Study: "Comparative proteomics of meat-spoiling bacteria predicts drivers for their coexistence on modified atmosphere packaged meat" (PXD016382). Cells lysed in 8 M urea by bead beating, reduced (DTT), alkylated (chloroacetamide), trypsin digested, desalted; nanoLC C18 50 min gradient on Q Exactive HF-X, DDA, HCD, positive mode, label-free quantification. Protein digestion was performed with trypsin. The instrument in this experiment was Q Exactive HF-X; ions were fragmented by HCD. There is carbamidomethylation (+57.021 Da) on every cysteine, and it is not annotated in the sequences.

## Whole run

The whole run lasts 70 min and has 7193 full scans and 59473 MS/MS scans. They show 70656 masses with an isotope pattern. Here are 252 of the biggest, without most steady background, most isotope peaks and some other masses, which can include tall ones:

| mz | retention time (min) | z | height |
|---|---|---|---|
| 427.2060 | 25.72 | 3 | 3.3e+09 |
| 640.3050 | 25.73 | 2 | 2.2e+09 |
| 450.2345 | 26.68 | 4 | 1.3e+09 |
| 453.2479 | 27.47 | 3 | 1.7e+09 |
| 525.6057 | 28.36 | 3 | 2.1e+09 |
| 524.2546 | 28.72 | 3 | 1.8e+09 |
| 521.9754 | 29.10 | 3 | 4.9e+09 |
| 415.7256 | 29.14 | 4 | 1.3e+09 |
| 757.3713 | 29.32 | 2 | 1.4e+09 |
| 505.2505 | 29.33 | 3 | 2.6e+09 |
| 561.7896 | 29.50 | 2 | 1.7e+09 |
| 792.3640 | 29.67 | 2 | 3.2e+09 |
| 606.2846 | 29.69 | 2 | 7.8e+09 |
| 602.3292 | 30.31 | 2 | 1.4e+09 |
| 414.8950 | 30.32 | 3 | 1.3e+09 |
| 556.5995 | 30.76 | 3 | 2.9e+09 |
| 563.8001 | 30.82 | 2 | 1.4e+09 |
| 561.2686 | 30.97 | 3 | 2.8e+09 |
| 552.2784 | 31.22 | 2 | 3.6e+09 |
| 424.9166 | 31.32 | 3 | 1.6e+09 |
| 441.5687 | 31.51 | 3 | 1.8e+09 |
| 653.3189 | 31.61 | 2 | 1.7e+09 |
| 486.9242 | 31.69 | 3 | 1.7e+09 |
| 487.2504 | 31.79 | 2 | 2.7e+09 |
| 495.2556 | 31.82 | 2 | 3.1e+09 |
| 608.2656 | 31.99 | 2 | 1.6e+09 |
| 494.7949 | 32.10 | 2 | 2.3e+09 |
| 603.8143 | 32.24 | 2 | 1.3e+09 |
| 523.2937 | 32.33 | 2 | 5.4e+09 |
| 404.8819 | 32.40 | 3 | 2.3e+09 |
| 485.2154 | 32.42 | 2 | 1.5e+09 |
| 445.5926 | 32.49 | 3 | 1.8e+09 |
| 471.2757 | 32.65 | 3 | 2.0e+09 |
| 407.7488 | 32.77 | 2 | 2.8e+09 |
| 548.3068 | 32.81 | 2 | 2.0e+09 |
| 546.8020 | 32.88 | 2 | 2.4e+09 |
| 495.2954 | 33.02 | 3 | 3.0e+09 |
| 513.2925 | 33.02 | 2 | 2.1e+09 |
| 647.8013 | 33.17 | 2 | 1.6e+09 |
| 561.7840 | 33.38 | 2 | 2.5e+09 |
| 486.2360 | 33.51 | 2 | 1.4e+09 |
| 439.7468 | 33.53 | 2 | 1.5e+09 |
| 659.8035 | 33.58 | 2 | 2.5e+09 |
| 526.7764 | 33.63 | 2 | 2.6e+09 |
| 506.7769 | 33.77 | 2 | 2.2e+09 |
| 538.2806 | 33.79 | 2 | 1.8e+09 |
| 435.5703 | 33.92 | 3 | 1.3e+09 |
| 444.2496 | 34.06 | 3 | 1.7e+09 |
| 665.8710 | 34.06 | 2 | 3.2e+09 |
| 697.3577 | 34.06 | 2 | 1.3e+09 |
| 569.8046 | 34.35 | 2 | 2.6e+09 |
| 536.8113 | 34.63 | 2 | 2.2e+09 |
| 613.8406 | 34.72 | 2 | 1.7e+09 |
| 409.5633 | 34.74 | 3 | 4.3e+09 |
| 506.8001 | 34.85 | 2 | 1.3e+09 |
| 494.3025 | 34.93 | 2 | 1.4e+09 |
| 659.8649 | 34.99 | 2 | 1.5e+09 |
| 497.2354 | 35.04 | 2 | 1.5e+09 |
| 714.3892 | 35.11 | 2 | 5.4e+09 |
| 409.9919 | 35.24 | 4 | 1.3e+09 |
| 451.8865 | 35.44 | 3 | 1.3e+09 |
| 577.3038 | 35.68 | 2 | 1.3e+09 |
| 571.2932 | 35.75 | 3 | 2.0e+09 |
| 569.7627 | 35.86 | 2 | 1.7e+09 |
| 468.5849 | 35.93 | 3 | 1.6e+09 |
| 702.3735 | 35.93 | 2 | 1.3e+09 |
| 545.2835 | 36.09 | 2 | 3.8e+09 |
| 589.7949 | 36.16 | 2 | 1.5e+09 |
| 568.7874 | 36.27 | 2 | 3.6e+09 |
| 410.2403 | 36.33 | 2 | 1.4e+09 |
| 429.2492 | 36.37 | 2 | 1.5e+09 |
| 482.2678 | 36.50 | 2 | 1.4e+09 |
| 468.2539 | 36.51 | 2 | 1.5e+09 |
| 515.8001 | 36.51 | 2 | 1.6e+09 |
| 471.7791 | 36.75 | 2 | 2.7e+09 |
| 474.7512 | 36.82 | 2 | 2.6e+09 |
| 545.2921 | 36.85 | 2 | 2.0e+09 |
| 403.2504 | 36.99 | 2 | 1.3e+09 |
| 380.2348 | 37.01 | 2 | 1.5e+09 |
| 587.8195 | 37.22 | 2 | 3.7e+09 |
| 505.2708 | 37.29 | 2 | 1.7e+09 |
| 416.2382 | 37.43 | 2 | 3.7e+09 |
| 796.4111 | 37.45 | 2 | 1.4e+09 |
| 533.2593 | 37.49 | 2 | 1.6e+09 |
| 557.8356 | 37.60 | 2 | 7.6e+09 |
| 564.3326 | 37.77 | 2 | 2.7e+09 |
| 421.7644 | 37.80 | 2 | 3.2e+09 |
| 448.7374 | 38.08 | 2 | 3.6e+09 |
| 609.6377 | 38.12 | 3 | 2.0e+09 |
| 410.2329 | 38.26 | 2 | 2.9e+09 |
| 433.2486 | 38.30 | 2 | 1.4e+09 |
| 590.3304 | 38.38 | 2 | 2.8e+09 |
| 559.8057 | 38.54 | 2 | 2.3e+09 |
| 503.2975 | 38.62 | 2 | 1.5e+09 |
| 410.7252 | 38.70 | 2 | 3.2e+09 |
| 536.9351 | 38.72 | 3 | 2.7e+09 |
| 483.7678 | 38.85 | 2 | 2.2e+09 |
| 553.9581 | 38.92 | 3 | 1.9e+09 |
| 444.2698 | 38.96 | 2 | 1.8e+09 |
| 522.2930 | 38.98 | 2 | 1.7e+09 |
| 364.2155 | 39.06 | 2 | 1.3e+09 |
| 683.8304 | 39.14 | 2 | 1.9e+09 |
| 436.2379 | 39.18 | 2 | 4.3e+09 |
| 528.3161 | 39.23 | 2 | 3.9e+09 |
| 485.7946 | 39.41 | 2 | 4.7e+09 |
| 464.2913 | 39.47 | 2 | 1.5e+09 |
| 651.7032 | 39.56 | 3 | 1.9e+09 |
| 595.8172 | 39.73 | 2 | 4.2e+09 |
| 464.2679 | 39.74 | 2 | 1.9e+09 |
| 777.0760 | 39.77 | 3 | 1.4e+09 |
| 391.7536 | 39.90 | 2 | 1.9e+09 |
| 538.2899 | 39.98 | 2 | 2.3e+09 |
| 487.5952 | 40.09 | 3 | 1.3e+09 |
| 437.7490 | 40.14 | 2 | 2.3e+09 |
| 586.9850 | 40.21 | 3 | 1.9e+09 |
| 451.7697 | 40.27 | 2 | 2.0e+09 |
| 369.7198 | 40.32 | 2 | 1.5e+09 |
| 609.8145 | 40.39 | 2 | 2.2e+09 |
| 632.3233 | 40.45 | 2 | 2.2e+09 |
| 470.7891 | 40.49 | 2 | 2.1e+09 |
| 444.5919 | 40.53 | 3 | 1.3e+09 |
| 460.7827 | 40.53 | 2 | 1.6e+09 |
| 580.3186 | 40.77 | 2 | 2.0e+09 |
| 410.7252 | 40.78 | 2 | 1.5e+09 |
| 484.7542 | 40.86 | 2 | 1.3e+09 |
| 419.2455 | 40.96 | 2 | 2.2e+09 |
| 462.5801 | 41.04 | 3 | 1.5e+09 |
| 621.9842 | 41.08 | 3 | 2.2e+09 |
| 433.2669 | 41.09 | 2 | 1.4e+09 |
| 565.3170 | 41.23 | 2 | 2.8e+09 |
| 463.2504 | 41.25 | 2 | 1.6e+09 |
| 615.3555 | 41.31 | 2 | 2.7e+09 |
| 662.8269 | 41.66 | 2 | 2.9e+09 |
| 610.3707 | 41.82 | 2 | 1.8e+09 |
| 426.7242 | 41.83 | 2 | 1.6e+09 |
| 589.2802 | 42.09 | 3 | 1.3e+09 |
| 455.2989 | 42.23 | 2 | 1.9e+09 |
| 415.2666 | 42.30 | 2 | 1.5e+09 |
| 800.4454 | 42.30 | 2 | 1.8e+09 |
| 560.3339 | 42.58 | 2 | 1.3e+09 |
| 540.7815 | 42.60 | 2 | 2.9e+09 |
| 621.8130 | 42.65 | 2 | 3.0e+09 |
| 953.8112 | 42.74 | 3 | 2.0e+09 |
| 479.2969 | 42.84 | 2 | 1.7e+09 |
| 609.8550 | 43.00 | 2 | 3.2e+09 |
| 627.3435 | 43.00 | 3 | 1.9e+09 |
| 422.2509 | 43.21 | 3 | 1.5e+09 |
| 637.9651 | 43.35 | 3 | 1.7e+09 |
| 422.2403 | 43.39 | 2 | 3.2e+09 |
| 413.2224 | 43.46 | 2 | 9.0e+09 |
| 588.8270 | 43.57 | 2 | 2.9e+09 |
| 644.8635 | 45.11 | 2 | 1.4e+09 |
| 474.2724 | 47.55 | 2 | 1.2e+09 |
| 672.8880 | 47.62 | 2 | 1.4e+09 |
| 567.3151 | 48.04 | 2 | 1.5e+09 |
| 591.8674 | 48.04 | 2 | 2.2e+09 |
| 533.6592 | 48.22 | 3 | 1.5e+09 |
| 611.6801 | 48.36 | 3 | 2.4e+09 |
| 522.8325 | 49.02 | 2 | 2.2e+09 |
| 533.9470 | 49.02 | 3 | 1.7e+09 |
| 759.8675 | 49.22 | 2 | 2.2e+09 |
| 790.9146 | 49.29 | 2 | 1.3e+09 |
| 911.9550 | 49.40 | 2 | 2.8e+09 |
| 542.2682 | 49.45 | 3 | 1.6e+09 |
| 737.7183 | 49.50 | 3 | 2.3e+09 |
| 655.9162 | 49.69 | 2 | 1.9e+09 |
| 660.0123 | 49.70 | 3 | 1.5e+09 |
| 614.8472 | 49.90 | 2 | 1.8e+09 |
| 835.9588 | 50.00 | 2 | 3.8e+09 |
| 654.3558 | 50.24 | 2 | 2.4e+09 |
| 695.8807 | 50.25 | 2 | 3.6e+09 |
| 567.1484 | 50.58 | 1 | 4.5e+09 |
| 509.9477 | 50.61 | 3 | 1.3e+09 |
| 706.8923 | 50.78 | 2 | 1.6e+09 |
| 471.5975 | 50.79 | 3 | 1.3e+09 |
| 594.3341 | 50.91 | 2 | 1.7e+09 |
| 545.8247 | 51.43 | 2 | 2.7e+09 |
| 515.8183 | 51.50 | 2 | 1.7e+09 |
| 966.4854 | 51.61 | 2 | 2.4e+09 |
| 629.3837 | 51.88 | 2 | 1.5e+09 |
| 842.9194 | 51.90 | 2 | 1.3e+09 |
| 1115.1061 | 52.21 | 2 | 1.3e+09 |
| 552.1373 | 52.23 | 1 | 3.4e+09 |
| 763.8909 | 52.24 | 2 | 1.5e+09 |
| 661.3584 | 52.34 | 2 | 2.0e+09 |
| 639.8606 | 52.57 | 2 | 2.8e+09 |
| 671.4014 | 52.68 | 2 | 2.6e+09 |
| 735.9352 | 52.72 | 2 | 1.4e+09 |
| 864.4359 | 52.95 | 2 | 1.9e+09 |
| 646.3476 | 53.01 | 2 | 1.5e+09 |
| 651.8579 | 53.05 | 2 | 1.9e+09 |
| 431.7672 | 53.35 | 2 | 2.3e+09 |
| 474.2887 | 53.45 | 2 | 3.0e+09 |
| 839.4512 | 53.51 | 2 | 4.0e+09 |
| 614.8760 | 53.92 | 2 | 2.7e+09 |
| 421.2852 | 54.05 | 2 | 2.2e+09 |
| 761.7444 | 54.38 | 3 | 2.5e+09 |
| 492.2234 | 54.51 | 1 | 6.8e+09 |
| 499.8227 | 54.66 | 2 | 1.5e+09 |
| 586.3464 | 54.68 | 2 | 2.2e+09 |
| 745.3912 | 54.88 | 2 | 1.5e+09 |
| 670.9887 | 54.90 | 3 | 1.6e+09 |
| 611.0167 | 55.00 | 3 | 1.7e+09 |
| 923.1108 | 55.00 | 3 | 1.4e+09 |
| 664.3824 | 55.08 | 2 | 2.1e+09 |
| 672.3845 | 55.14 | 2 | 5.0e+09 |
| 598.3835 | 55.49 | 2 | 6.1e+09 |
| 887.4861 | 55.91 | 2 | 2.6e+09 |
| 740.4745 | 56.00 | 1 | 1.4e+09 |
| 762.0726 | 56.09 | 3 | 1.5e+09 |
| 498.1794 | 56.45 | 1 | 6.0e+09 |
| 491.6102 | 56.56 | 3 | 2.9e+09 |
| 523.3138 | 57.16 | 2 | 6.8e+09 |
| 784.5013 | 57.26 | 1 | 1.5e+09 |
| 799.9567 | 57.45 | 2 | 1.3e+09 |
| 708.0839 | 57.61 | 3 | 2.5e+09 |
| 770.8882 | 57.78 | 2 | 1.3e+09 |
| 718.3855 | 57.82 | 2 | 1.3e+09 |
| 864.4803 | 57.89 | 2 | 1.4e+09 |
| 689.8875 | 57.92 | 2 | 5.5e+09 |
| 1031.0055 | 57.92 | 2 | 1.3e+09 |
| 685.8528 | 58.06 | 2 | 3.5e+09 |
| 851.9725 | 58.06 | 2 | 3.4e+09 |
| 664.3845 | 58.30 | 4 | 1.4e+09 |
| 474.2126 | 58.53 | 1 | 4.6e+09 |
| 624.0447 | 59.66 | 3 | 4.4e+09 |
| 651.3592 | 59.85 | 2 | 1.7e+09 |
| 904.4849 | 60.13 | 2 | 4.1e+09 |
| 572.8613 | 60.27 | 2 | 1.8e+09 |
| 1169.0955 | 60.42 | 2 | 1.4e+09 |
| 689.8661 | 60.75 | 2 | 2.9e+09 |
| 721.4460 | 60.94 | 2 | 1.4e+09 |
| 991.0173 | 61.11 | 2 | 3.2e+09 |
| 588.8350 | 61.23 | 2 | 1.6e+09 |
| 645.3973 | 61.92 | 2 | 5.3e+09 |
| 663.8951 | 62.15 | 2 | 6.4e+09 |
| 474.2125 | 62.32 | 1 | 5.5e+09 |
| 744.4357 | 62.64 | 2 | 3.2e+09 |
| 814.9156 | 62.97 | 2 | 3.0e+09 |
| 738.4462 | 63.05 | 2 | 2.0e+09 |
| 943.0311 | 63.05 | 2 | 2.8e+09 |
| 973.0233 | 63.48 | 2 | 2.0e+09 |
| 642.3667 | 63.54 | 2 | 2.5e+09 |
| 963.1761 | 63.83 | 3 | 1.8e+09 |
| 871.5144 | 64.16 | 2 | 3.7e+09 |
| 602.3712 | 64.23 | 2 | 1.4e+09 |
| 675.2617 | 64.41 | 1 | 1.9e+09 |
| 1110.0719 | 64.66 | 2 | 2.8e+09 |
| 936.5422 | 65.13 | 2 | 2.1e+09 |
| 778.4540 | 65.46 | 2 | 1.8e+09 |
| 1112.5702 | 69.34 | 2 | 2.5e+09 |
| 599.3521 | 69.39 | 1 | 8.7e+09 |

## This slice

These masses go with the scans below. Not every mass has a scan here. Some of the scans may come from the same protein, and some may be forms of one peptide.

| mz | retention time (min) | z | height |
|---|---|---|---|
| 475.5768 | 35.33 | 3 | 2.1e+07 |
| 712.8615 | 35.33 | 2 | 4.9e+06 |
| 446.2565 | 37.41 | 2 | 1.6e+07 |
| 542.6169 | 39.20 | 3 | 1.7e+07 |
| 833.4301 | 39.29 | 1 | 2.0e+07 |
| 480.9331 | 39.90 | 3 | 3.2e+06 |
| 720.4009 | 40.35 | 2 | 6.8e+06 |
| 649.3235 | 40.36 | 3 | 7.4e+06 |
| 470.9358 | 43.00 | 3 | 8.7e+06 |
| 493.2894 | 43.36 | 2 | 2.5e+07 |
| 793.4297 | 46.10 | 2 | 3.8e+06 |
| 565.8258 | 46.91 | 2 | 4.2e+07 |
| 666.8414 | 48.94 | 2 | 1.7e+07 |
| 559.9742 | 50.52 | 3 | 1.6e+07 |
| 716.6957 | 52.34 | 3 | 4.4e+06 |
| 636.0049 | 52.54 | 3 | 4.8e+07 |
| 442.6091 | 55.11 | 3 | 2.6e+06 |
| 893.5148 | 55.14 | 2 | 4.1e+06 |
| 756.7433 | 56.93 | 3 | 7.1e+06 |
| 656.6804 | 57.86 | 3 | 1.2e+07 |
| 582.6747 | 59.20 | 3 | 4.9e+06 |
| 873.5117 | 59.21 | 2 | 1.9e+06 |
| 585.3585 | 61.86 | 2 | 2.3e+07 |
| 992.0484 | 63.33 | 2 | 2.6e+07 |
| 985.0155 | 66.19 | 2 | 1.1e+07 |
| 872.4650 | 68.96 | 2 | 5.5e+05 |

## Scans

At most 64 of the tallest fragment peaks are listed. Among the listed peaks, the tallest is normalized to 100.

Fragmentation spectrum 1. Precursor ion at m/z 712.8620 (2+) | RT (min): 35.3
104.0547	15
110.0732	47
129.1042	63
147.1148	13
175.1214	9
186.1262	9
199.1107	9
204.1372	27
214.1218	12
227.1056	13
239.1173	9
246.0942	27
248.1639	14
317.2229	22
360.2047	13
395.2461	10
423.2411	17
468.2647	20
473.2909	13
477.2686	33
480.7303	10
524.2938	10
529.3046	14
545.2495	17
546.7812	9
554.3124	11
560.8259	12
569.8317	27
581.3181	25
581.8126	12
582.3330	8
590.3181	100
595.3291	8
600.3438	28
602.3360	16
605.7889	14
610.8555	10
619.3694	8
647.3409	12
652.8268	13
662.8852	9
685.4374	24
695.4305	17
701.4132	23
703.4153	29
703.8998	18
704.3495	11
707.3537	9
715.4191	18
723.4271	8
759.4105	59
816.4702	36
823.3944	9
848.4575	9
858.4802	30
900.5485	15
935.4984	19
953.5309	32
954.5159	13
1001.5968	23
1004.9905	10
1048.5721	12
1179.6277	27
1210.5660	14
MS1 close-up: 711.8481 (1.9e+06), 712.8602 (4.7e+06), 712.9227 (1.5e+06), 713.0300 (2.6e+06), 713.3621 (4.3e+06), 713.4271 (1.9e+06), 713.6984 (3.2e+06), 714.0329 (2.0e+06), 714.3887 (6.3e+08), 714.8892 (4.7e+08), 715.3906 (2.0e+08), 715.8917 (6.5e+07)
Marked peaks: 104.05 is imm(M); 110.07 is imm(H); 175.12 is y1; 246.09 is b2; 360.20 is y3; 468.26 is y8-H2O++; 473.29 is y4; 477.27 is y8++; 581.32 is y10-H2O++; 590.32 is y10++; 602.34 is y5; 647.34 is y11++; 704.35 is parent-NH3++; 715.42 is y6; 816.47 is y7; 823.39 is b7; 953.53 is y8; 1179.63 is y10
Assignment: MNPEHTIEIGQR, probability 99%

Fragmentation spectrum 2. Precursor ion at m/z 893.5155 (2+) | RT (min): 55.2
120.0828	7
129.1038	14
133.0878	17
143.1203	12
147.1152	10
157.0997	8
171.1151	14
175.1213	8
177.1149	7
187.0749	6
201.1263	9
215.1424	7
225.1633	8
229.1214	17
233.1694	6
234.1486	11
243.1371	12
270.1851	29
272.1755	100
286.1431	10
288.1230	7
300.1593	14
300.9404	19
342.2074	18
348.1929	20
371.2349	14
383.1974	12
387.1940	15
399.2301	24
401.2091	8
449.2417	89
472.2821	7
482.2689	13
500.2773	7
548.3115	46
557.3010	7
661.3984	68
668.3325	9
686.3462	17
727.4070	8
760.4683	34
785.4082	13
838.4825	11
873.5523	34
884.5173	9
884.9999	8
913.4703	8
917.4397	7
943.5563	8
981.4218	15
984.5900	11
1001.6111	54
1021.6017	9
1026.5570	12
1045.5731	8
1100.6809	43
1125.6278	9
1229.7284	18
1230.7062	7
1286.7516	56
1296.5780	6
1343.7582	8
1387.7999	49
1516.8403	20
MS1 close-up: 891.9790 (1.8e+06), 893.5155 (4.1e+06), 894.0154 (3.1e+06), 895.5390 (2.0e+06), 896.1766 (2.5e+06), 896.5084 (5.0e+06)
Marked peaks: 129.10 is a2; 143.12 is GI-CO internal; 147.12 is y1; 157.10 is b2; 171.12 is GI internal; 187.07 is GE internal; 201.13 is VT internal; 215.14 is IE-CO internal; 229.12 is EV internal; 234.15 is y2; 243.14 is IE internal; 270.19 is b3; 286.14 is GEV internal; 288.12 is ETG internal; 300.16 is GIE internal; 348.19 is y3; 371.23 is a4; 387.19 is TGEV internal; 399.23 is b4; 401.21 is GIET internal; 449.24 is y4; 472.28 is a5; 482.27 is b5-H2O; 500.28 is b5; 548.31 is y5; 557.30 is b6; 661.40 is y6; 668.33 is b7-H2O; 686.35 is b7; 760.47 is y7; 785.41 is b8; 873.55 is y8; 884.52 is parent-H2O++; 885.00 is parent-NH3++; 913.47 is b9; 984.59 is y9-NH3; 1001.61 is y9; 1026.56 is b10; 1100.68 is y10; 1125.63 is b11; 1229.73 is y11; 1286.75 is y12; 1387.80 is y13; 1516.84 is y14
Assignment: VGIETGEVQLVLVTNSK, probability 99%

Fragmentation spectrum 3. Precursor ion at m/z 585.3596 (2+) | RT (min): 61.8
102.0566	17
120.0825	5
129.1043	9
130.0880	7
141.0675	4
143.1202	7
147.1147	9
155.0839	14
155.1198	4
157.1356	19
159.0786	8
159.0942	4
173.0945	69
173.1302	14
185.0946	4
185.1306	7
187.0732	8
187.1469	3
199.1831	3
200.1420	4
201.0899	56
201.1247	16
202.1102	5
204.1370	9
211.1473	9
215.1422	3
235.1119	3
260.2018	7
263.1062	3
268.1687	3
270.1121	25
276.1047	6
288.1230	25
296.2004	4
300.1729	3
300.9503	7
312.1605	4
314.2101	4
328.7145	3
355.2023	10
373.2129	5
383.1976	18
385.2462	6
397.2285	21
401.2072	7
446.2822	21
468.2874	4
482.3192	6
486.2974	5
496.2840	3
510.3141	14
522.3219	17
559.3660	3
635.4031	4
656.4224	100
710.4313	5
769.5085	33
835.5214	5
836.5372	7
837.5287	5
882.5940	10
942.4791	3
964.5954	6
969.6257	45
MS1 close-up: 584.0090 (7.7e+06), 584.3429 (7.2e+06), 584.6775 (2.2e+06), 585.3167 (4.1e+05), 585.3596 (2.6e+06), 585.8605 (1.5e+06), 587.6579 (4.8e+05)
Marked peaks: 102.06 is imm(E); 129.10 is y1-H2O; 130.09 is y1-NH3; 147.11 is y1; 159.09 is imm(W); 173.09 is a2; 173.13 is SL-CO internal; 201.09 is b2; 201.12 is SL internal; 211.15 is LP internal; 260.20 is y2; 270.11 is b3-H2O; 288.12 is b3; 296.20 is SLL-H2O internal; 300.17 is LW internal; 314.21 is SLL internal; 328.71 is y5++; 373.21 is a4; 383.20 is b4-H2O; 397.23 is PLW internal; 401.21 is b4; 446.28 is y3; 496.28 is b5-H2O; 510.31 is LPLW internal; 559.37 is y4; 656.42 is y5; 769.51 is y6; 882.59 is y7; 969.63 is y8
Assignment: AESLLPLWLK, probability 99%

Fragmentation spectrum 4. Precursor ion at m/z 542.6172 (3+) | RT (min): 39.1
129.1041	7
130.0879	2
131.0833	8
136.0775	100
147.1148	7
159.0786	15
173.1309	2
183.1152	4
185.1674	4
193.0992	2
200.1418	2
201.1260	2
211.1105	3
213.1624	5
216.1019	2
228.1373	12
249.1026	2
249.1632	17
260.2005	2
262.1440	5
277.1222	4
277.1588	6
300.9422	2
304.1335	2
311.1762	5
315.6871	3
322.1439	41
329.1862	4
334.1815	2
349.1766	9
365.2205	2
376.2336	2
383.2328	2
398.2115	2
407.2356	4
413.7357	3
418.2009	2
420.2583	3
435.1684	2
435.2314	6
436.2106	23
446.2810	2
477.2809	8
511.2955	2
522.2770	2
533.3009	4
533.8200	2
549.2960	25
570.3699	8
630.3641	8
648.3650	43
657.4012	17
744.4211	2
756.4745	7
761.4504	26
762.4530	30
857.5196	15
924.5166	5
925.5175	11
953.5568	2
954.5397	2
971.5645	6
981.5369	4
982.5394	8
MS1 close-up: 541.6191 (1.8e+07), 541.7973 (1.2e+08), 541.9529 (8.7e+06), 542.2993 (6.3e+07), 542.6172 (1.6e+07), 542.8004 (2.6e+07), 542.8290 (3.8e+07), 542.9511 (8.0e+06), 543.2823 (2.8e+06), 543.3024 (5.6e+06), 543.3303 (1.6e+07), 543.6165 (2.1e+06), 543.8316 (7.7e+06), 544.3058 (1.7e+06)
Marked peaks: 136.08 is imm(Y); 315.69 is y6++; 446.28 is y4; 522.28 is b4; 533.30 is y5; 630.36 is y6; 744.42 is y7
Assignment: KMVYISCNPSTLGR, probability 40%
Probable co-eluting peptide: TGYIVISSDK [z=2] - 147.11 is y1; 159.08 is b2; 262.14 is y2; 322.14 is b3; 349.18 is y3; 435.23 is b4; 436.21 is y4; 549.30 is y5; 648.37 is y6; 761.45 is y7; 924.52 is y8; 981.54 is y9

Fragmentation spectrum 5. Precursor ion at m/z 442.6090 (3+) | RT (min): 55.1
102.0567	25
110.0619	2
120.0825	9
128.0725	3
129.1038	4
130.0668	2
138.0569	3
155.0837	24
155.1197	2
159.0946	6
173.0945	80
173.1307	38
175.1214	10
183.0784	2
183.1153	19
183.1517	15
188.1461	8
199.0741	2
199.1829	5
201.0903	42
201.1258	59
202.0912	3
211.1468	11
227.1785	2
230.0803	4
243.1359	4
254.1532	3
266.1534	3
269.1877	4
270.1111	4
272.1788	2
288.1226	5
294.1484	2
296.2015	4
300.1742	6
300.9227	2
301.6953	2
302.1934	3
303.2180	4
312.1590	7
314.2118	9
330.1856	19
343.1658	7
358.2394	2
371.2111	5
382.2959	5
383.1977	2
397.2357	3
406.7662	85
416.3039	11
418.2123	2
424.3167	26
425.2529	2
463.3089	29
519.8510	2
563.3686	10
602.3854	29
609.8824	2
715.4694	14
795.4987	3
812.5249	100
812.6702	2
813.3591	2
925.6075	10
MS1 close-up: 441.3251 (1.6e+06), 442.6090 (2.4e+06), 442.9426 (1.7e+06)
Against scan 3, the neutral mass is about 156.10 Da heavier. Shared peaks include scan 3's b2 and b3. Shifted by that mass: that scan's y1 to 303.22 (y2 here), y2 to 416.30 (y3 here), y3 to 602.39 (y4 here), y4 to 715.47 (y5 here), y5 to 812.52 (y6 here).
Marked peaks: 102.06 is imm(E); 159.09 is imm(W); 173.09 is a2; 173.13 is SL-CO internal; 175.12 is y1; 183.08 is b2-H2O; 183.12 is SL-H2O internal; 183.15 is LP-CO internal; 199.18 is LL-CO internal; 201.09 is b2; 201.13 is SL internal; 202.09 is b2 13C; 211.15 is LP internal; 227.18 is LL internal; 270.11 is b3-H2O; 272.18 is LW-CO internal; 288.12 is b3; 296.20 is SLL-H2O internal; 300.17 is LW internal; 301.70 is y4++; 303.22 is y2; 314.21 is SLL internal; 358.24 is y5++; 383.20 is b4-H2O; 406.77 is y6++; 416.30 is y3; 463.31 is y7++; 519.85 is y8++; 563.37 is y9++; 602.39 is y4; 715.47 is y5; 795.50 is y6-NH3; 812.52 is y6; 925.61 is y7
Assignment: AESLLPLWLKR, probability 99%

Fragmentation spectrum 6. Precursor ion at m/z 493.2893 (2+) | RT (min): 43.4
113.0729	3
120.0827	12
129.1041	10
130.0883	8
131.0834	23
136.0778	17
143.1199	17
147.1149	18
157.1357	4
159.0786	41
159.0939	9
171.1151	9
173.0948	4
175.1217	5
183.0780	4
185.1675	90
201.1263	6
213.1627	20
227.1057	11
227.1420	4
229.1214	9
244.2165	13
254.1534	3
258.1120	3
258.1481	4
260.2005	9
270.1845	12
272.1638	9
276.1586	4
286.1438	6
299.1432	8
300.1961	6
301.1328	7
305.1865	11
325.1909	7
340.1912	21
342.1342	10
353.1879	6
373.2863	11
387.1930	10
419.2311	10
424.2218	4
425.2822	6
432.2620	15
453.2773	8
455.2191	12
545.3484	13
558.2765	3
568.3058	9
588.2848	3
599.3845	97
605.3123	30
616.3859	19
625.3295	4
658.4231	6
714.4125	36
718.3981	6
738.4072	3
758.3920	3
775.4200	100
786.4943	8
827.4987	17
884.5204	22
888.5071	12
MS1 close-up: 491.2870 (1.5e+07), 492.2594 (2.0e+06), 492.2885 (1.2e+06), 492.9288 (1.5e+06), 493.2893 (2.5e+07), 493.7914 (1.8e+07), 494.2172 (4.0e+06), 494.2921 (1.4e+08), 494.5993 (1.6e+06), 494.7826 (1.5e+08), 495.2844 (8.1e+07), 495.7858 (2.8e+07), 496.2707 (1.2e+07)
Marked peaks: 129.10 is y1-H2O; 130.09 is y1-NH3; 131.08 is a2; 147.11 is y1; 159.08 is b2; 254.15 is b3-H2O; 260.20 is y2; 272.16 is b3; 286.14 is GLD internal; 300.20 is y5++; 340.19 is PEL internal; 342.13 is DPE internal; 373.29 is y3; 387.19 is b4; 453.28 is PELI internal; 455.22 is LDPE internal; 599.38 is y5; 714.41 is y6; 827.50 is y7; 884.52 is y8
Assignment: TGLDPELIK, probability 99%

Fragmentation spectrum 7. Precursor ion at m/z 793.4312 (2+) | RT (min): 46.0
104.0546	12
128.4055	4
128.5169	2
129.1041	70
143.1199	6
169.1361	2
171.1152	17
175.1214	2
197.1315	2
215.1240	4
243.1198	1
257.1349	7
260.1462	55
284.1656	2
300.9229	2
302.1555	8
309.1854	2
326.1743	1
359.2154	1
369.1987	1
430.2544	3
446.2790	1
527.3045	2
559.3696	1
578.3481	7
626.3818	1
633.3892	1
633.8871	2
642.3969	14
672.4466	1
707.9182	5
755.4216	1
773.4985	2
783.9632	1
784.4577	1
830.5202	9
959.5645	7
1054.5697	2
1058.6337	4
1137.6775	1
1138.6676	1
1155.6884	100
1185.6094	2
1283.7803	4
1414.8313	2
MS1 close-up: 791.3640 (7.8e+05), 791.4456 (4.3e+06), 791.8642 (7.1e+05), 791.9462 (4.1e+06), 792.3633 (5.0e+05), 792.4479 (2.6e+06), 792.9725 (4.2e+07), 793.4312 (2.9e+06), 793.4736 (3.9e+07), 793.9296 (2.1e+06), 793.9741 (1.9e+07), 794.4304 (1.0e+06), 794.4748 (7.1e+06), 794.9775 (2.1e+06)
Marked peaks: 104.05 is imm(M); 284.17 is b3-H2O; 1054.57 is y10; 1185.61 is y11
Assignment: TSLVMGEETIHLAGK, probability 60%

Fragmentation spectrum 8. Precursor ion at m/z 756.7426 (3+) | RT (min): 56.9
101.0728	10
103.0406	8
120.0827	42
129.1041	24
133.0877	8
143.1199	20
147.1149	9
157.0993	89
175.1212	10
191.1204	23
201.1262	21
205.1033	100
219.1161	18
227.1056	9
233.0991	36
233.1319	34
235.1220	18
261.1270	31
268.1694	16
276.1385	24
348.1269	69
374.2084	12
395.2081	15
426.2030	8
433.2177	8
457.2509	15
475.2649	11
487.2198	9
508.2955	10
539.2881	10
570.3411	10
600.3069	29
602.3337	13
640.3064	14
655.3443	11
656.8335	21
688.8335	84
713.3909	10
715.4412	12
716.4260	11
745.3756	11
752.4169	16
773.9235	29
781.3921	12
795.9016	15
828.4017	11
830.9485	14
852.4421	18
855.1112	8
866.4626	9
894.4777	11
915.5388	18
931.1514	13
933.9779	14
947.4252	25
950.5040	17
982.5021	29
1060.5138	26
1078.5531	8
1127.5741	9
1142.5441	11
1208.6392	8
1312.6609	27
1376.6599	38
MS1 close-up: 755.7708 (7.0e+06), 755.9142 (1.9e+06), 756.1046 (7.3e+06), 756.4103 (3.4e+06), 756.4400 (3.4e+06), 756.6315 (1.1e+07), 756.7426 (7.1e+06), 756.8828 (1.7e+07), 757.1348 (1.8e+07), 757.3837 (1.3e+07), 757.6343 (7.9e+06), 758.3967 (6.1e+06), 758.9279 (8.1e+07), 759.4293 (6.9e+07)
Marked peaks: 101.07 is imm(Q); 120.08 is imm(F); 129.10 is y1-H2O; 147.11 is y1; 191.12 is a2; 219.12 is b2; 773.92 is y13++; 781.39 is y6; 830.95 is y14++; 894.48 is y7; 1208.64 is y10
Assignment: AFFQLNPIQTNVLYDEARK with an M+1 precursor, probability 90%

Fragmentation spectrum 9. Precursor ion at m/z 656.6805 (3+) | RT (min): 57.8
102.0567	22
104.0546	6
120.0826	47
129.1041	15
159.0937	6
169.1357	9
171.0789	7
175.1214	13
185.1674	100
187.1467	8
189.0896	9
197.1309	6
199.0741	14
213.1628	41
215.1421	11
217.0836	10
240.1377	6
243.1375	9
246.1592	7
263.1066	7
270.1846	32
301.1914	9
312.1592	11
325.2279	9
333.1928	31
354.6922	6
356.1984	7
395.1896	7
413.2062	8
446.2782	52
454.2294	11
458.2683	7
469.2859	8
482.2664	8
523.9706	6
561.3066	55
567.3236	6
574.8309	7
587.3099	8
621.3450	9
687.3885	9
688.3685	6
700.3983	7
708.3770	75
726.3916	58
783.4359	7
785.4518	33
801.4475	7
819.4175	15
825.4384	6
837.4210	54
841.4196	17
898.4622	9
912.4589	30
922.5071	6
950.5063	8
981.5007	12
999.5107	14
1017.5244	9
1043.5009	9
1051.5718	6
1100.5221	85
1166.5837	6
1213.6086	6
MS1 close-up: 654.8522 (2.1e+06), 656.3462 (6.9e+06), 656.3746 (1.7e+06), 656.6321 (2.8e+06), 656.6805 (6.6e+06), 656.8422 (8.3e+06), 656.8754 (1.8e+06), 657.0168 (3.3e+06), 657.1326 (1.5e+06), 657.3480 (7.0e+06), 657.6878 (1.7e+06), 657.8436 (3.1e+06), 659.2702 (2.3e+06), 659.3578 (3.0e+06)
Marked peaks: 102.06 is a1; 120.08 is imm(F); 175.12 is y1; 187.15 is LT-CO internal; 189.09 is a2; 197.13 is LT-H2O internal; 199.07 is b2-H2O; 215.14 is LT internal; 217.08 is b2; 243.14 is LE internal; 246.16 is y2; 263.11 is FD internal; 312.16 is b3-H2O; 333.19 is y3; 354.69 is y6++; 413.21 is b4-H2O; 446.28 is y4; 458.27 is KLDT internal; 561.31 is y5; 708.38 is y6; 783.44 is b7-H2O; 801.45 is b7; 837.42 is y7; 898.46 is b8-H2O; 950.51 is y8; 999.51 is b9-H2O; 1017.52 is b9; 1166.58 is y10
Assignment: ESLTEKLDTLEFDLSAR with an M+1 precursor, probability 99%

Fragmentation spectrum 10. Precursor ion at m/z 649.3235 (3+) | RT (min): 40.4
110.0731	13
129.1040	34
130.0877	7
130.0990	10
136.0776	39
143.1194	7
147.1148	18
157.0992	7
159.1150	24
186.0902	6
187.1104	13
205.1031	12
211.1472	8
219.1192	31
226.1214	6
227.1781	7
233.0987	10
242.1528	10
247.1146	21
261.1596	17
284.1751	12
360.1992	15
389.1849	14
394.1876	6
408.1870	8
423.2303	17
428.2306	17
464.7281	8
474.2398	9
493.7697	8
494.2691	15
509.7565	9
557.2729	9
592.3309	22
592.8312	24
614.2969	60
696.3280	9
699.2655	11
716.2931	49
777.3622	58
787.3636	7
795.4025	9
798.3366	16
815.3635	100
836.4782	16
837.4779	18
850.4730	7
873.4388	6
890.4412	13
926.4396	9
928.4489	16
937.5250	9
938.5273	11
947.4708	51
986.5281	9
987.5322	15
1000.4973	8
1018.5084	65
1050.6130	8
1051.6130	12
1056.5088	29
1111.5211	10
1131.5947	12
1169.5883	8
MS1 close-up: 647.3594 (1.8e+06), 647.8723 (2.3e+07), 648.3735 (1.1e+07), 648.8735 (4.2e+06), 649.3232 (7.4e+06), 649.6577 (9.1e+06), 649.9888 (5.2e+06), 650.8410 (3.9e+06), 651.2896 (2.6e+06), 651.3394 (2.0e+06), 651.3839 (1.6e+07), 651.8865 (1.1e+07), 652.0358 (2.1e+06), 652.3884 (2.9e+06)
Marked peaks: 110.07 is imm(H); 129.10 is y1-H2O; 130.09 is y1-NH3; 136.08 is imm(Y); 147.11 is y1; 226.12 is b2-NH3; 242.15 is IAG internal; 284.18 is y2; 389.18 is y7++; 408.19 is b7++; 428.23 is y4; 464.73 is b8++; 474.24 is y9++; 509.76 is y10++; 557.27 is y5; 614.30 is y6; 699.27 is b6-NH3; 716.29 is b6; 777.36 is y7; 787.36 is a7; 798.34 is b7-NH3; 815.36 is b7; 890.44 is y8; 928.45 is b8; 947.47 is y9; 1000.50 is y10-H2O; 1018.51 is y10; 1056.51 is b10; 1131.59 is y11; 1169.59 is b11
Assignment: KNEDDNVIAGLYGEGSHK, probability 99%
Probable co-eluting peptide: SVGQMVYDEAAK [z=2] - 187.11 is b2; 696.33 is y6; 795.40 is y7; 926.44 is y8; 1111.52 is y10

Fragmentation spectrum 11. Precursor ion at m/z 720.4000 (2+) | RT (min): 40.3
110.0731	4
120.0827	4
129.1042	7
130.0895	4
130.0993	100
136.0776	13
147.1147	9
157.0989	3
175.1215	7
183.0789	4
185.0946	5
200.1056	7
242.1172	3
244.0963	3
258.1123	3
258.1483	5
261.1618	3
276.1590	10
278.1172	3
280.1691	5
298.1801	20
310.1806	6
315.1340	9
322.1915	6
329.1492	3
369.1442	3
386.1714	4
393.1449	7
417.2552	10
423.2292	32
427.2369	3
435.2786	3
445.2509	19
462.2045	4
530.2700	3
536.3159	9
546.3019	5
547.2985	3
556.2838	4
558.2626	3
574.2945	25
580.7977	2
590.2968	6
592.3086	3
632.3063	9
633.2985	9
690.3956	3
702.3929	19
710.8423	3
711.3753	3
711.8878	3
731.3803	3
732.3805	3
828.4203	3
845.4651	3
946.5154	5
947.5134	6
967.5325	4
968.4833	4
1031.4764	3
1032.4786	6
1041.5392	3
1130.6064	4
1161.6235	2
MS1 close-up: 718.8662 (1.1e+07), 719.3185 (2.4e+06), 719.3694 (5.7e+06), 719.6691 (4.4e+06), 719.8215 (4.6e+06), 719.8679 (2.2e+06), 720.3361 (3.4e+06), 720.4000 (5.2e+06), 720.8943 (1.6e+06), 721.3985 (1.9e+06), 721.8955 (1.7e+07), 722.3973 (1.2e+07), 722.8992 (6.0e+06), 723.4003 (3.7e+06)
Marked peaks: 129.10 is y1-H2O; 130.09 is y1-NH3; 136.08 is imm(Y); 147.11 is y1; 310.18 is y2; 530.27 is y4; 711.38 is parent-H2O++; 711.89 is parent-NH3++; 967.53 is b10; 1130.61 is b11
Assignment: RLGINGEGIGYYK, probability 50%

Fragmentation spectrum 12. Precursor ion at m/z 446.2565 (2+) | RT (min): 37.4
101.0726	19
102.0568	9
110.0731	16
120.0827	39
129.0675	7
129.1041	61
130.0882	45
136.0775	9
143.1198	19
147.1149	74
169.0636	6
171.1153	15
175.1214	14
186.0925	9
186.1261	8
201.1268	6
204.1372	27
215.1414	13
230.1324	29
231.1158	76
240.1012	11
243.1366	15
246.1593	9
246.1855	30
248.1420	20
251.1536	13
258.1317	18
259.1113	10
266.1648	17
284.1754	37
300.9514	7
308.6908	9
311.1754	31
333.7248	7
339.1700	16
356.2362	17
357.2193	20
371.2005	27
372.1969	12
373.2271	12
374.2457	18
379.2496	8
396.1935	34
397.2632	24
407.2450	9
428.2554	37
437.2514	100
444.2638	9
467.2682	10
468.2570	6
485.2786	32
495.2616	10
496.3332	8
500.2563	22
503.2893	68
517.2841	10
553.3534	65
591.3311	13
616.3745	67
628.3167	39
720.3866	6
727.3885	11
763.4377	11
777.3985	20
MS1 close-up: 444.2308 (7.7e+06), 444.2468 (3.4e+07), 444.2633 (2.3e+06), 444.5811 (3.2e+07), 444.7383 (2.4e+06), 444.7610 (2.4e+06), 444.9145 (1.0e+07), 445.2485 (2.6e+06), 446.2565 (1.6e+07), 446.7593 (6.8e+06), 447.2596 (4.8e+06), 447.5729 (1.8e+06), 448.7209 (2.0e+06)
Marked peaks: 101.07 is a1; 102.06 is imm(E); 120.08 is imm(F); 129.10 is y1-H2O; 130.09 is y1-NH3; 147.11 is y1; 215.14 is LE-CO internal; 243.14 is LE internal; 246.19 is y2; 248.14 is a2; 259.11 is b2-NH3; 308.69 is y5++; 356.24 is y3-H2O; 357.22 is y3-NH3; 371.20 is LEQ internal; 372.20 is b3-NH3; 374.25 is y3; 437.25 is parent-H2O++; 485.28 is y4-H2O; 500.26 is b4-H2O; 503.29 is y4; 616.37 is y5; 628.32 is b5-H2O; 727.39 is b6-H2O
Assignment: QFLEQVK, probability 99%

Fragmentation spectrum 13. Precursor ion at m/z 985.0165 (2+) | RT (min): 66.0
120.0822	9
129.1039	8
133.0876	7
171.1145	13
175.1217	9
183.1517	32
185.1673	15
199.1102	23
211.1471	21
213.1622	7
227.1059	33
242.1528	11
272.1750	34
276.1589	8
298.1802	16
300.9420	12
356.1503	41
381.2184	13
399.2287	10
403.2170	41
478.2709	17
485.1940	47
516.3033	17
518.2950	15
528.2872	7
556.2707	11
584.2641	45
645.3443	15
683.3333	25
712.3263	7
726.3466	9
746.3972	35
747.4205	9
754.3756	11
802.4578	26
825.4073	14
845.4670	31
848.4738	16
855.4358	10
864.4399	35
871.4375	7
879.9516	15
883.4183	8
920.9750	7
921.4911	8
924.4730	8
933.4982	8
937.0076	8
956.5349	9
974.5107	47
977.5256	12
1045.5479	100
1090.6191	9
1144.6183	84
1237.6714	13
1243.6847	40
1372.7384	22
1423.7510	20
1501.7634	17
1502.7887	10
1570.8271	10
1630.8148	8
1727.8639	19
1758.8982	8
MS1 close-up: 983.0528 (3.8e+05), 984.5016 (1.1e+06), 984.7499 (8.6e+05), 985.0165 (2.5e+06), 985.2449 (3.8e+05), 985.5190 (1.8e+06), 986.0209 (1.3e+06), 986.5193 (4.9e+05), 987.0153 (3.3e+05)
Marked peaks: 171.11 is VA internal; 175.12 is y1; 183.15 is LP-CO internal; 199.11 is PE-CO internal; 211.15 is LP internal; 227.11 is PE internal; 242.15 is b3; 272.18 is y2; 356.15 is PEE internal; 399.23 is EVVA internal; 403.22 is y3; 485.19 is PEEE internal; 516.30 is y4; 584.26 is PEEEV internal; 645.34 is y5; 683.33 is PEEEVV internal; 726.35 is b7; 746.40 is y6; 825.41 is b8; 845.47 is y7; 855.44 is y15-H2O++; 864.44 is y15++; 920.98 is y16++; 924.47 is b9; 974.51 is y8; 1045.55 is y9; 1144.62 is y10; 1243.68 is y11; 1372.74 is y12; 1501.76 is y13; 1630.81 is y14; 1727.86 is y15
Assignment: GALPEEEVVAEVTEIMPR, probability 99%

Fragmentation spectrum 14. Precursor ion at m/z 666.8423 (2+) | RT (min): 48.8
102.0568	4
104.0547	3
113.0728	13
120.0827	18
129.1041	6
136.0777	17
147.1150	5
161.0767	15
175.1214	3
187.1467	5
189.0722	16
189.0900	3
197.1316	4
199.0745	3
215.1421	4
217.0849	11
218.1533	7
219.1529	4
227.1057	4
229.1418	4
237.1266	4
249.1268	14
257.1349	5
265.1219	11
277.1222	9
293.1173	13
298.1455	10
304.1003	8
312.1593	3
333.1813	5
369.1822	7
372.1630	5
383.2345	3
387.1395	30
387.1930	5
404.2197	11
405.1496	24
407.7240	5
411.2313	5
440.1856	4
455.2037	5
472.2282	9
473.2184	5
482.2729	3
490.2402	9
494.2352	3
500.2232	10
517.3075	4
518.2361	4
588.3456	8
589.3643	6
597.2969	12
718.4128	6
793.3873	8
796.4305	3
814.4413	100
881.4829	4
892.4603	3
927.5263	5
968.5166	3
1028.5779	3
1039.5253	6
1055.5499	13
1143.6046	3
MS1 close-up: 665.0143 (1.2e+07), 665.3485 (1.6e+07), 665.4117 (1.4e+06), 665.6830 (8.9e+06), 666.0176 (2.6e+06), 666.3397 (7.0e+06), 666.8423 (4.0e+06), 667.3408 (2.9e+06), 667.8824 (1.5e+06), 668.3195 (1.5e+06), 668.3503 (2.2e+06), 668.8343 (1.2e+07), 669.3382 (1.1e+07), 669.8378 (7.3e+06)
Marked peaks: 102.06 is imm(E); 104.05 is imm(M); 129.10 is y1-H2O; 147.12 is y1; 161.08 is a2; 187.15 is TI-CO internal; 189.07 is b2; 189.09 is DT-CO internal; 197.13 is TI-H2O internal; 199.07 is DT-H2O internal; 215.14 is TI internal; 217.08 is DT internal; 218.15 is y2; 227.11 is PE internal; 298.15 is PEA internal; 304.10 is b3; 333.18 is y3; 387.14 is b4-H2O; 387.19 is y4-NH3; 404.22 is y4; 405.15 is b4; 407.72 is y8++; 411.23 is IPEA internal; 490.24 is a5; 500.22 is b5-H2O; 517.31 is y5; 518.24 is b5; 588.35 is y6; 597.30 is PEAIAD internal; 796.43 is y8-H2O; 814.44 is y8; 927.53 is y9; 1028.58 is y10; 1143.60 is y11
Assignment: GMDTIPEAIADAK with an M+1 precursor, probability 99%

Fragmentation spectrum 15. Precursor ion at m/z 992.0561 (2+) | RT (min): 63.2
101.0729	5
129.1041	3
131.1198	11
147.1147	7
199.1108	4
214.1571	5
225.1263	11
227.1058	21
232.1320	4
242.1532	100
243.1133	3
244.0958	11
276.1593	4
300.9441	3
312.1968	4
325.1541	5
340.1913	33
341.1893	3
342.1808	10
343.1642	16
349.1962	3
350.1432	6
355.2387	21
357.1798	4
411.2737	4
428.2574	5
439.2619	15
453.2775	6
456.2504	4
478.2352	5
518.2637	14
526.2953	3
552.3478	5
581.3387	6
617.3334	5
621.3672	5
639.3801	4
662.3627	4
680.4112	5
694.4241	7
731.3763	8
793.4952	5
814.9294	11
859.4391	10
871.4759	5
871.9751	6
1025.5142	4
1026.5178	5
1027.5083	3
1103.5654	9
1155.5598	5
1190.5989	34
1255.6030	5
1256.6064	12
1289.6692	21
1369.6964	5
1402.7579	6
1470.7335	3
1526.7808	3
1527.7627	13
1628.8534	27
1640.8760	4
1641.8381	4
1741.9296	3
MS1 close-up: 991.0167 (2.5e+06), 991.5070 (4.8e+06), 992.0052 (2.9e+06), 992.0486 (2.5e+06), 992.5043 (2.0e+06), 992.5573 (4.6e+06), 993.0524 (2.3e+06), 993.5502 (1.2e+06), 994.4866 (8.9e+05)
Marked peaks: 101.07 is imm(Q); 129.10 is y1-H2O; 147.11 is y1; 199.11 is PE-CO internal; 214.16 is a2; 225.13 is b2-NH3; 227.11 is PE internal; 242.15 is b2; 243.11 is QN internal; 276.16 is y2; 340.19 is LPE internal; 342.18 is QNV internal; 355.24 is b3; 439.26 is PEIV internal; 453.28 is LPEI internal; 518.26 is y4; 526.30 is PEIVS internal; 581.34 is b5; 617.33 is y5; 639.38 is PEIVSI internal; 694.42 is b6; 731.38 is y6; 793.50 is b7; 814.93 is y14++; 859.44 is y7; 871.48 is y15++; 871.98 is y15++ 13C; 1103.57 is y9; 1190.60 is y10; 1289.67 is y11; 1402.76 is y12; 1628.85 is y14; 1741.93 is y15
Assignment: LQLPEIVSIMQNVNQEK, probability 90%

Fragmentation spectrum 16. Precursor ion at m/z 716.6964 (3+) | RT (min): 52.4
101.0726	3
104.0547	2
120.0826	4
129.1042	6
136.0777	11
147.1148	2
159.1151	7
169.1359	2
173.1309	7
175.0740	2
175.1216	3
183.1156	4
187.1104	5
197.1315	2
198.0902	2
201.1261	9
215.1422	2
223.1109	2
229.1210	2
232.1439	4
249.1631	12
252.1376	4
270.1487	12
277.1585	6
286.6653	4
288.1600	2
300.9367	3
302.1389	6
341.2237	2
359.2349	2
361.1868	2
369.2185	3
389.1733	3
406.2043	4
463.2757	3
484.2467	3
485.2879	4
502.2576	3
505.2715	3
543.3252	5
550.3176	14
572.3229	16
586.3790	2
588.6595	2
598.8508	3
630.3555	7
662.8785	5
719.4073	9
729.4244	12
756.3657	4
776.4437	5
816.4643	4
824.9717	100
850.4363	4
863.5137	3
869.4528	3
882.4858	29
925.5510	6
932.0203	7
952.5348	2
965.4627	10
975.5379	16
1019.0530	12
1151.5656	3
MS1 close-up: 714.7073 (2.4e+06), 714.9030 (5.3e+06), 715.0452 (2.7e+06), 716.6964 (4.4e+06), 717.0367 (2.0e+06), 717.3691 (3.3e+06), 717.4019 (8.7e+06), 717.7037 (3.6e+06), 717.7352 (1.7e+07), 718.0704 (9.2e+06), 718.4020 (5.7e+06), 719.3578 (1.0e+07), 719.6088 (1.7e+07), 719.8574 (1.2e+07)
Marked peaks: 101.07 is imm(Q); 104.05 is imm(M); 120.08 is imm(F); 136.08 is imm(Y); 175.12 is y1; 223.11 is a2; 286.67 is y5++; 572.32 is y5; 756.37 is b6; 850.44 is y7; 869.45 is b7; 965.46 is y8; 1151.57 is y10
Assignment: SYKVDYLQSVDMFPQTAR, probability 90%

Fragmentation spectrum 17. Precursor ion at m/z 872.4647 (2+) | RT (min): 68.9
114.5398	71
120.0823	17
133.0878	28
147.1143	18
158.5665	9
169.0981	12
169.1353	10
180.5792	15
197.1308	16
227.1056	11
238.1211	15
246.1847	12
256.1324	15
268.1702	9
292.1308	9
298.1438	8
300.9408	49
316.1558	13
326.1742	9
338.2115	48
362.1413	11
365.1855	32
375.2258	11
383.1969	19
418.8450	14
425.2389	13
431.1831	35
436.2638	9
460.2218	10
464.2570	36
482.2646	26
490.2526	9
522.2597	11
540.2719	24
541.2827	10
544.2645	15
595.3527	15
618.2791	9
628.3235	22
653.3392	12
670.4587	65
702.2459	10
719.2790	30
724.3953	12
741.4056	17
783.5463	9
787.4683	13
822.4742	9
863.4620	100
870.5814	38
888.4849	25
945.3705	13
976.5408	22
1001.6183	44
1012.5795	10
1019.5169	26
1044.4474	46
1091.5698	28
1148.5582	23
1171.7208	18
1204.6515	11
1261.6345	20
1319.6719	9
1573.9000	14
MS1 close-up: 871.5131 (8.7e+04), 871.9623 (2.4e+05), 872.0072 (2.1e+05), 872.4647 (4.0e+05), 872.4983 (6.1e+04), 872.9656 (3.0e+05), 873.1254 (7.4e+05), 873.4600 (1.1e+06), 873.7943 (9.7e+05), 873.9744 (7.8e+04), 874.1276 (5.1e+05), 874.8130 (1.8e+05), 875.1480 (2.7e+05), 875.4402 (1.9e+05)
Marked peaks: 147.11 is y1; 197.13 is a2; 246.18 is y2; 326.17 is DIP internal; 338.21 is b3; 375.23 is y3; 425.24 is b4; 431.18 is SDLD internal; 490.25 is y4; 522.26 is b5-H2O; 540.27 is b5; 618.28 is PIYDE internal; 653.34 is b6; 863.46 is y7; 976.54 is y8; 1091.57 is y9; 1204.65 is y10; 1319.67 is y11
Assignment: (-17.03)-QLLSDLDIPIYDEVK, probability 99%

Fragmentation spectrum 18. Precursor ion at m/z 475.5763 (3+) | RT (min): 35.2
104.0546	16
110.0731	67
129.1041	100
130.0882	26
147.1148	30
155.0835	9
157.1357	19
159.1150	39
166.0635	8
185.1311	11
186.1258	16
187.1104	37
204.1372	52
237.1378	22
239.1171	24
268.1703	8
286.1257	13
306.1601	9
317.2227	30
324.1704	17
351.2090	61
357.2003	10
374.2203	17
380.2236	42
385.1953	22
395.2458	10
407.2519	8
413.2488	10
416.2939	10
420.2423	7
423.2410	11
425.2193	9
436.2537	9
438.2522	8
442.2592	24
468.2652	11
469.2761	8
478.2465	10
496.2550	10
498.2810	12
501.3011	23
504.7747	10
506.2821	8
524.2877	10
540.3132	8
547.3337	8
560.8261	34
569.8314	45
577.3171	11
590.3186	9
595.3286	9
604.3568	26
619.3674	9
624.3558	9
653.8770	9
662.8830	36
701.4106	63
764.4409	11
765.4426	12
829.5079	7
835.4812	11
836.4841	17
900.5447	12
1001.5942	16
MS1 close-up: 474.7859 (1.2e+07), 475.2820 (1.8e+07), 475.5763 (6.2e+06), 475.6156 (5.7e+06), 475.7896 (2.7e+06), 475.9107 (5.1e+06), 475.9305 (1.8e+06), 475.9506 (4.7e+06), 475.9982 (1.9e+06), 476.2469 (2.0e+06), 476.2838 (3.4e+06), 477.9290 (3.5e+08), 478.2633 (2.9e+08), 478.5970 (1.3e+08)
Marked peaks: 104.05 is imm(M); 110.07 is imm(H); 468.27 is y8-H2O++; 590.32 is y10++
Assignment: MNPEHTIEIGQR, probability 60%

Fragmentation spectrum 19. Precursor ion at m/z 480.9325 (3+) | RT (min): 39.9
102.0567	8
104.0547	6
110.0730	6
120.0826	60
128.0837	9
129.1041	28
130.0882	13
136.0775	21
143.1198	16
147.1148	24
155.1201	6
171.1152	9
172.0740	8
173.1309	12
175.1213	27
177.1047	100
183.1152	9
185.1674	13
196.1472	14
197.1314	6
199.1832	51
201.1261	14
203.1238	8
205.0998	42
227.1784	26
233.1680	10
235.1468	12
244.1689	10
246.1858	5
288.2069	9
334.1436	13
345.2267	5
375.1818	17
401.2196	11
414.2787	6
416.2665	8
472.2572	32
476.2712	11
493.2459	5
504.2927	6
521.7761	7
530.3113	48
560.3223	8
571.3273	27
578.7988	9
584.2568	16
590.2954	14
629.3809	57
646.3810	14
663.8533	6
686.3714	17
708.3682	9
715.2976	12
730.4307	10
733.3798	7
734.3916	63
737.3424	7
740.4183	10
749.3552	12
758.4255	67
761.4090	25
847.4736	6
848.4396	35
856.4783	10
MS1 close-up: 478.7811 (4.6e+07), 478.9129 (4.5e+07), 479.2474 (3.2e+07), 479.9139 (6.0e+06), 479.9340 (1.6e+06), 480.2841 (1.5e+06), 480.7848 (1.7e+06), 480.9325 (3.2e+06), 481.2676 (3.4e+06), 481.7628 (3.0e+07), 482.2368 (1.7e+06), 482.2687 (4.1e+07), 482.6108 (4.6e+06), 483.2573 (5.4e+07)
Marked peaks: 102.06 is imm(E); 136.08 is imm(Y); 143.12 is a2; 171.12 is b2; 175.12 is y1; 521.78 is y9++; 578.80 is y10++; 663.85 is y12++; 686.37 is y5; 856.48 is y7
Assignment: LGINGEGIGYYKR with an M+1 precursor, probability 85%

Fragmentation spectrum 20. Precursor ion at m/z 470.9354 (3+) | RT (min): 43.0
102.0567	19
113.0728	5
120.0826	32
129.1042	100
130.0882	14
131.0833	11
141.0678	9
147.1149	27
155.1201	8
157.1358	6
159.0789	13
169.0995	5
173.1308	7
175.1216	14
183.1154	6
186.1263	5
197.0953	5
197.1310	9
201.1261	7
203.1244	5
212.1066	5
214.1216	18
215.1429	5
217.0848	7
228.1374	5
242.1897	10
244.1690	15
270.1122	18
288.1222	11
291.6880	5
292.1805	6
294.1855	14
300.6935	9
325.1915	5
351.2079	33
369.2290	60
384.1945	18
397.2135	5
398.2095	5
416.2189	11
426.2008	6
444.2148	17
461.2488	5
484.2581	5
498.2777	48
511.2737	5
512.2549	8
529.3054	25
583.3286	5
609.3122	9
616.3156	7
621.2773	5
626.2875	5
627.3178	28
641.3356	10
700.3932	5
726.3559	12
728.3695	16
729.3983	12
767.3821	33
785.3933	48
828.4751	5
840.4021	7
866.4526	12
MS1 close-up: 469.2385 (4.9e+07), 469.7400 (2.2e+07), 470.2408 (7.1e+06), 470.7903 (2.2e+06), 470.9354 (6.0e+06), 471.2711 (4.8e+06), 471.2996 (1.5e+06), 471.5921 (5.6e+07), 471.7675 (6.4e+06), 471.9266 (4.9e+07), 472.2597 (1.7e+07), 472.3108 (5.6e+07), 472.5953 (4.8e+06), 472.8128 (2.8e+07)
Marked peaks: 120.08 is imm(F); 175.12 is y1; 369.23 is y3; 484.26 is y4; 583.33 is y5; 616.32 is b6; 729.40 is b7; 828.48 is b8
Assignment: GFKPDALVVDPPR, probability 99%
Probable co-eluting peptide: IKASEVGTEFGFK [z=3] - 147.11 is y1; 242.19 is b2; 294.19 is y2; 351.21 is y3; 498.28 is y4; 529.31 is b5; 627.32 is y5; 728.37 is y6; 785.39 is y7

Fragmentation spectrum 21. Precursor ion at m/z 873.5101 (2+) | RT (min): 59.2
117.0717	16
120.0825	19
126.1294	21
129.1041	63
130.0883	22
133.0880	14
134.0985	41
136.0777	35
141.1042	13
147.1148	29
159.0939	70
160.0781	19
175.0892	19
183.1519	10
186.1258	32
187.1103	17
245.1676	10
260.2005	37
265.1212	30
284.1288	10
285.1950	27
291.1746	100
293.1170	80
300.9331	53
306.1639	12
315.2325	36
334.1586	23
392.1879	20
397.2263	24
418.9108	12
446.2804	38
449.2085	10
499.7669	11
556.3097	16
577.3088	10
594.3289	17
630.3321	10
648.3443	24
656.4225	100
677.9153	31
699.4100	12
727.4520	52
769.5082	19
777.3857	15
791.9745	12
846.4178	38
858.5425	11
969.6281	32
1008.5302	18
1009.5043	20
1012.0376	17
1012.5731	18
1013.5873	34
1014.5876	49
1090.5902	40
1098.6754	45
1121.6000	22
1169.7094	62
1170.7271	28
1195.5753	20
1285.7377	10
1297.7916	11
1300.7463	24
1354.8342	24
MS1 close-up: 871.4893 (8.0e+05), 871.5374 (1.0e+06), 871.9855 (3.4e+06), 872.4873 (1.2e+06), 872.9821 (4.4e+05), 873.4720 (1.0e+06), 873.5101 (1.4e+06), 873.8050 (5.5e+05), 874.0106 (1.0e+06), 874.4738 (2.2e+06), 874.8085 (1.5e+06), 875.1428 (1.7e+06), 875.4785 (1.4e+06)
Against scan 3, this peptide measures about 576.30 Da heavier. Shared peaks include scan 3's y1, y2, y3, y5, y6 and y8. Moved by the same mass: scan 3's b2 to 777.39 (b7 here).
Marked peaks: 129.10 is y1-H2O; 130.09 is y1-NH3; 136.08 is imm(Y); 147.11 is y1; 159.09 is imm(W); 186.13 is GK internal; 260.20 is y2; 265.12 is a2; 285.20 is VGK internal; 293.12 is b2; 392.19 is b3; 397.23 is PLW internal; 446.28 is y3; 449.21 is b4; 577.31 is b5; 594.33 is b11++; 630.33 is b6-H2O; 648.34 is b6; 656.42 is y5; 677.92 is y12++; 727.45 is y13++; 769.51 is y6; 777.39 is b7; 791.97 is y14++; 846.42 is b8-H2O; 969.63 is y8; 1090.59 is b10; 1098.68 is y9; 1169.71 is y10; 1297.79 is y11; 1300.75 is b12; 1354.83 is y12
Assignment: YEVGKAESLLPLWLK, probability 99%

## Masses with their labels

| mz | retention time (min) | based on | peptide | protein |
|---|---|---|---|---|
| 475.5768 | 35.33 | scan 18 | MNPEHTIEIGQR (uncertain) | 23S rRNA (Uracil(1939)-C(5))-methyltransferase RlmD (A0A7Z8D0I2), if the peptide is right |
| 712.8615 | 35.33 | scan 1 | MNPEHTIEIGQR | 23S rRNA (Uracil(1939)-C(5))-methyltransferase RlmD (A0A7Z8D0I2) |
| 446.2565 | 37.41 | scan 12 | QFLEQVK | 23S rRNA (Uracil(1939)-C(5))-methyltransferase RlmD (A0A7Z8D0I2) |
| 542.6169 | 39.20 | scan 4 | KMVYISCNPSTLGR (only a guess) | 23S rRNA (Uracil(1939)-C(5))-methyltransferase RlmD (A0A7Z8D0I2), if the peptide is right |
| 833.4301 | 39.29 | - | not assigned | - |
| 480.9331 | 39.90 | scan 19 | LGINGEGIGYYKR with an M+1 precursor | 23S rRNA (Uracil(1939)-C(5))-methyltransferase RlmD (A0A7Z8D0I2) |
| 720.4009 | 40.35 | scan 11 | RLGINGEGIGYYK (only a guess) | 23S rRNA (Uracil(1939)-C(5))-methyltransferase RlmD (A0A7Z8D0I2), if the peptide is right |
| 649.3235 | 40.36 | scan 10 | KNEDDNVIAGLYGEGSHK | 23S rRNA (Uracil(1939)-C(5))-methyltransferase RlmD (A0A7Z8D0I2) |
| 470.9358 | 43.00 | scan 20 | GFKPDALVVDPPR | 23S rRNA (Uracil(1939)-C(5))-methyltransferase RlmD (A0A7Z8D0I2) |
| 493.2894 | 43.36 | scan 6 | TGLDPELIK | 23S rRNA (Uracil(1939)-C(5))-methyltransferase RlmD (A0A7Z8D0I2) |
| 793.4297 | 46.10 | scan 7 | TSLVMGEETIHLAGK (uncertain) | 23S rRNA (Uracil(1939)-C(5))-methyltransferase RlmD (A0A7Z8D0I2), if the peptide is right |
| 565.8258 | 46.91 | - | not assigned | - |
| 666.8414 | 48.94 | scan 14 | GMDTIPEAIADAK with an M+1 precursor | 23S rRNA (Uracil(1939)-C(5))-methyltransferase RlmD (A0A7Z8D0I2) |
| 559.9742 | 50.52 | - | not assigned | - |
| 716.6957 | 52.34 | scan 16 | SYKVDYLQSVDMFPQTAR | 23S rRNA (Uracil(1939)-C(5))-methyltransferase RlmD (A0A7Z8D0I2) |
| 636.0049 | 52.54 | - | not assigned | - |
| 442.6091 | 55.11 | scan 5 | AESLLPLWLKR | 23S rRNA (Uracil(1939)-C(5))-methyltransferase RlmD (A0A7Z8D0I2) |
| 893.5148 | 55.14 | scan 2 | VGIETGEVQLVLVTNSK | 23S rRNA (Uracil(1939)-C(5))-methyltransferase RlmD (A0A7Z8D0I2) |
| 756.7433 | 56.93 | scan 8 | AFFQLNPIQTNVLYDEARK with an M+1 precursor | 23S rRNA (Uracil(1939)-C(5))-methyltransferase RlmD (A0A7Z8D0I2) |
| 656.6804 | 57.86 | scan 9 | ESLTEKLDTLEFDLSAR with an M+1 precursor | 23S rRNA (Uracil(1939)-C(5))-methyltransferase RlmD (A0A7Z8D0I2) |
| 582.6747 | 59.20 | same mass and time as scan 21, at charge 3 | YEVGKAESLLPLWLK | 23S rRNA (Uracil(1939)-C(5))-methyltransferase RlmD (A0A7Z8D0I2) |
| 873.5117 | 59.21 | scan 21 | YEVGKAESLLPLWLK | 23S rRNA (Uracil(1939)-C(5))-methyltransferase RlmD (A0A7Z8D0I2) |
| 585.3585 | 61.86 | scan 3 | AESLLPLWLK | 23S rRNA (Uracil(1939)-C(5))-methyltransferase RlmD (A0A7Z8D0I2) |
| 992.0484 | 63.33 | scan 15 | LQLPEIVSIMQNVNQEK | 23S rRNA (Uracil(1939)-C(5))-methyltransferase RlmD (A0A7Z8D0I2) |
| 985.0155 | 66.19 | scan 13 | GALPEEEVVAEVTEIMPR | 23S rRNA (Uracil(1939)-C(5))-methyltransferase RlmD (A0A7Z8D0I2) |
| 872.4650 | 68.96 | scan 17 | (-17.03)-QLLSDLDIPIYDEVK | 23S rRNA (Uracil(1939)-C(5))-methyltransferase RlmD (A0A7Z8D0I2) |

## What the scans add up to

- Scans 1, 2, 3, 5, 6, 8, 9, 10, 12, 13, 14, 15, 16, 17, 19, 20 and 21: 17 peptides of 23S rRNA (Uracil(1939)-C(5))-methyltransferase RlmD (CKN69_01990, A0A7Z8D0I2). These scans cover residues 1-12, 20-32, 39-56, 143-160, 183-197, 209-225, 232-255, 271-306, 339-351, 364-401 and 431-448 of its 458 residues. Scans 4, 7, 11 and 18 may belong here too.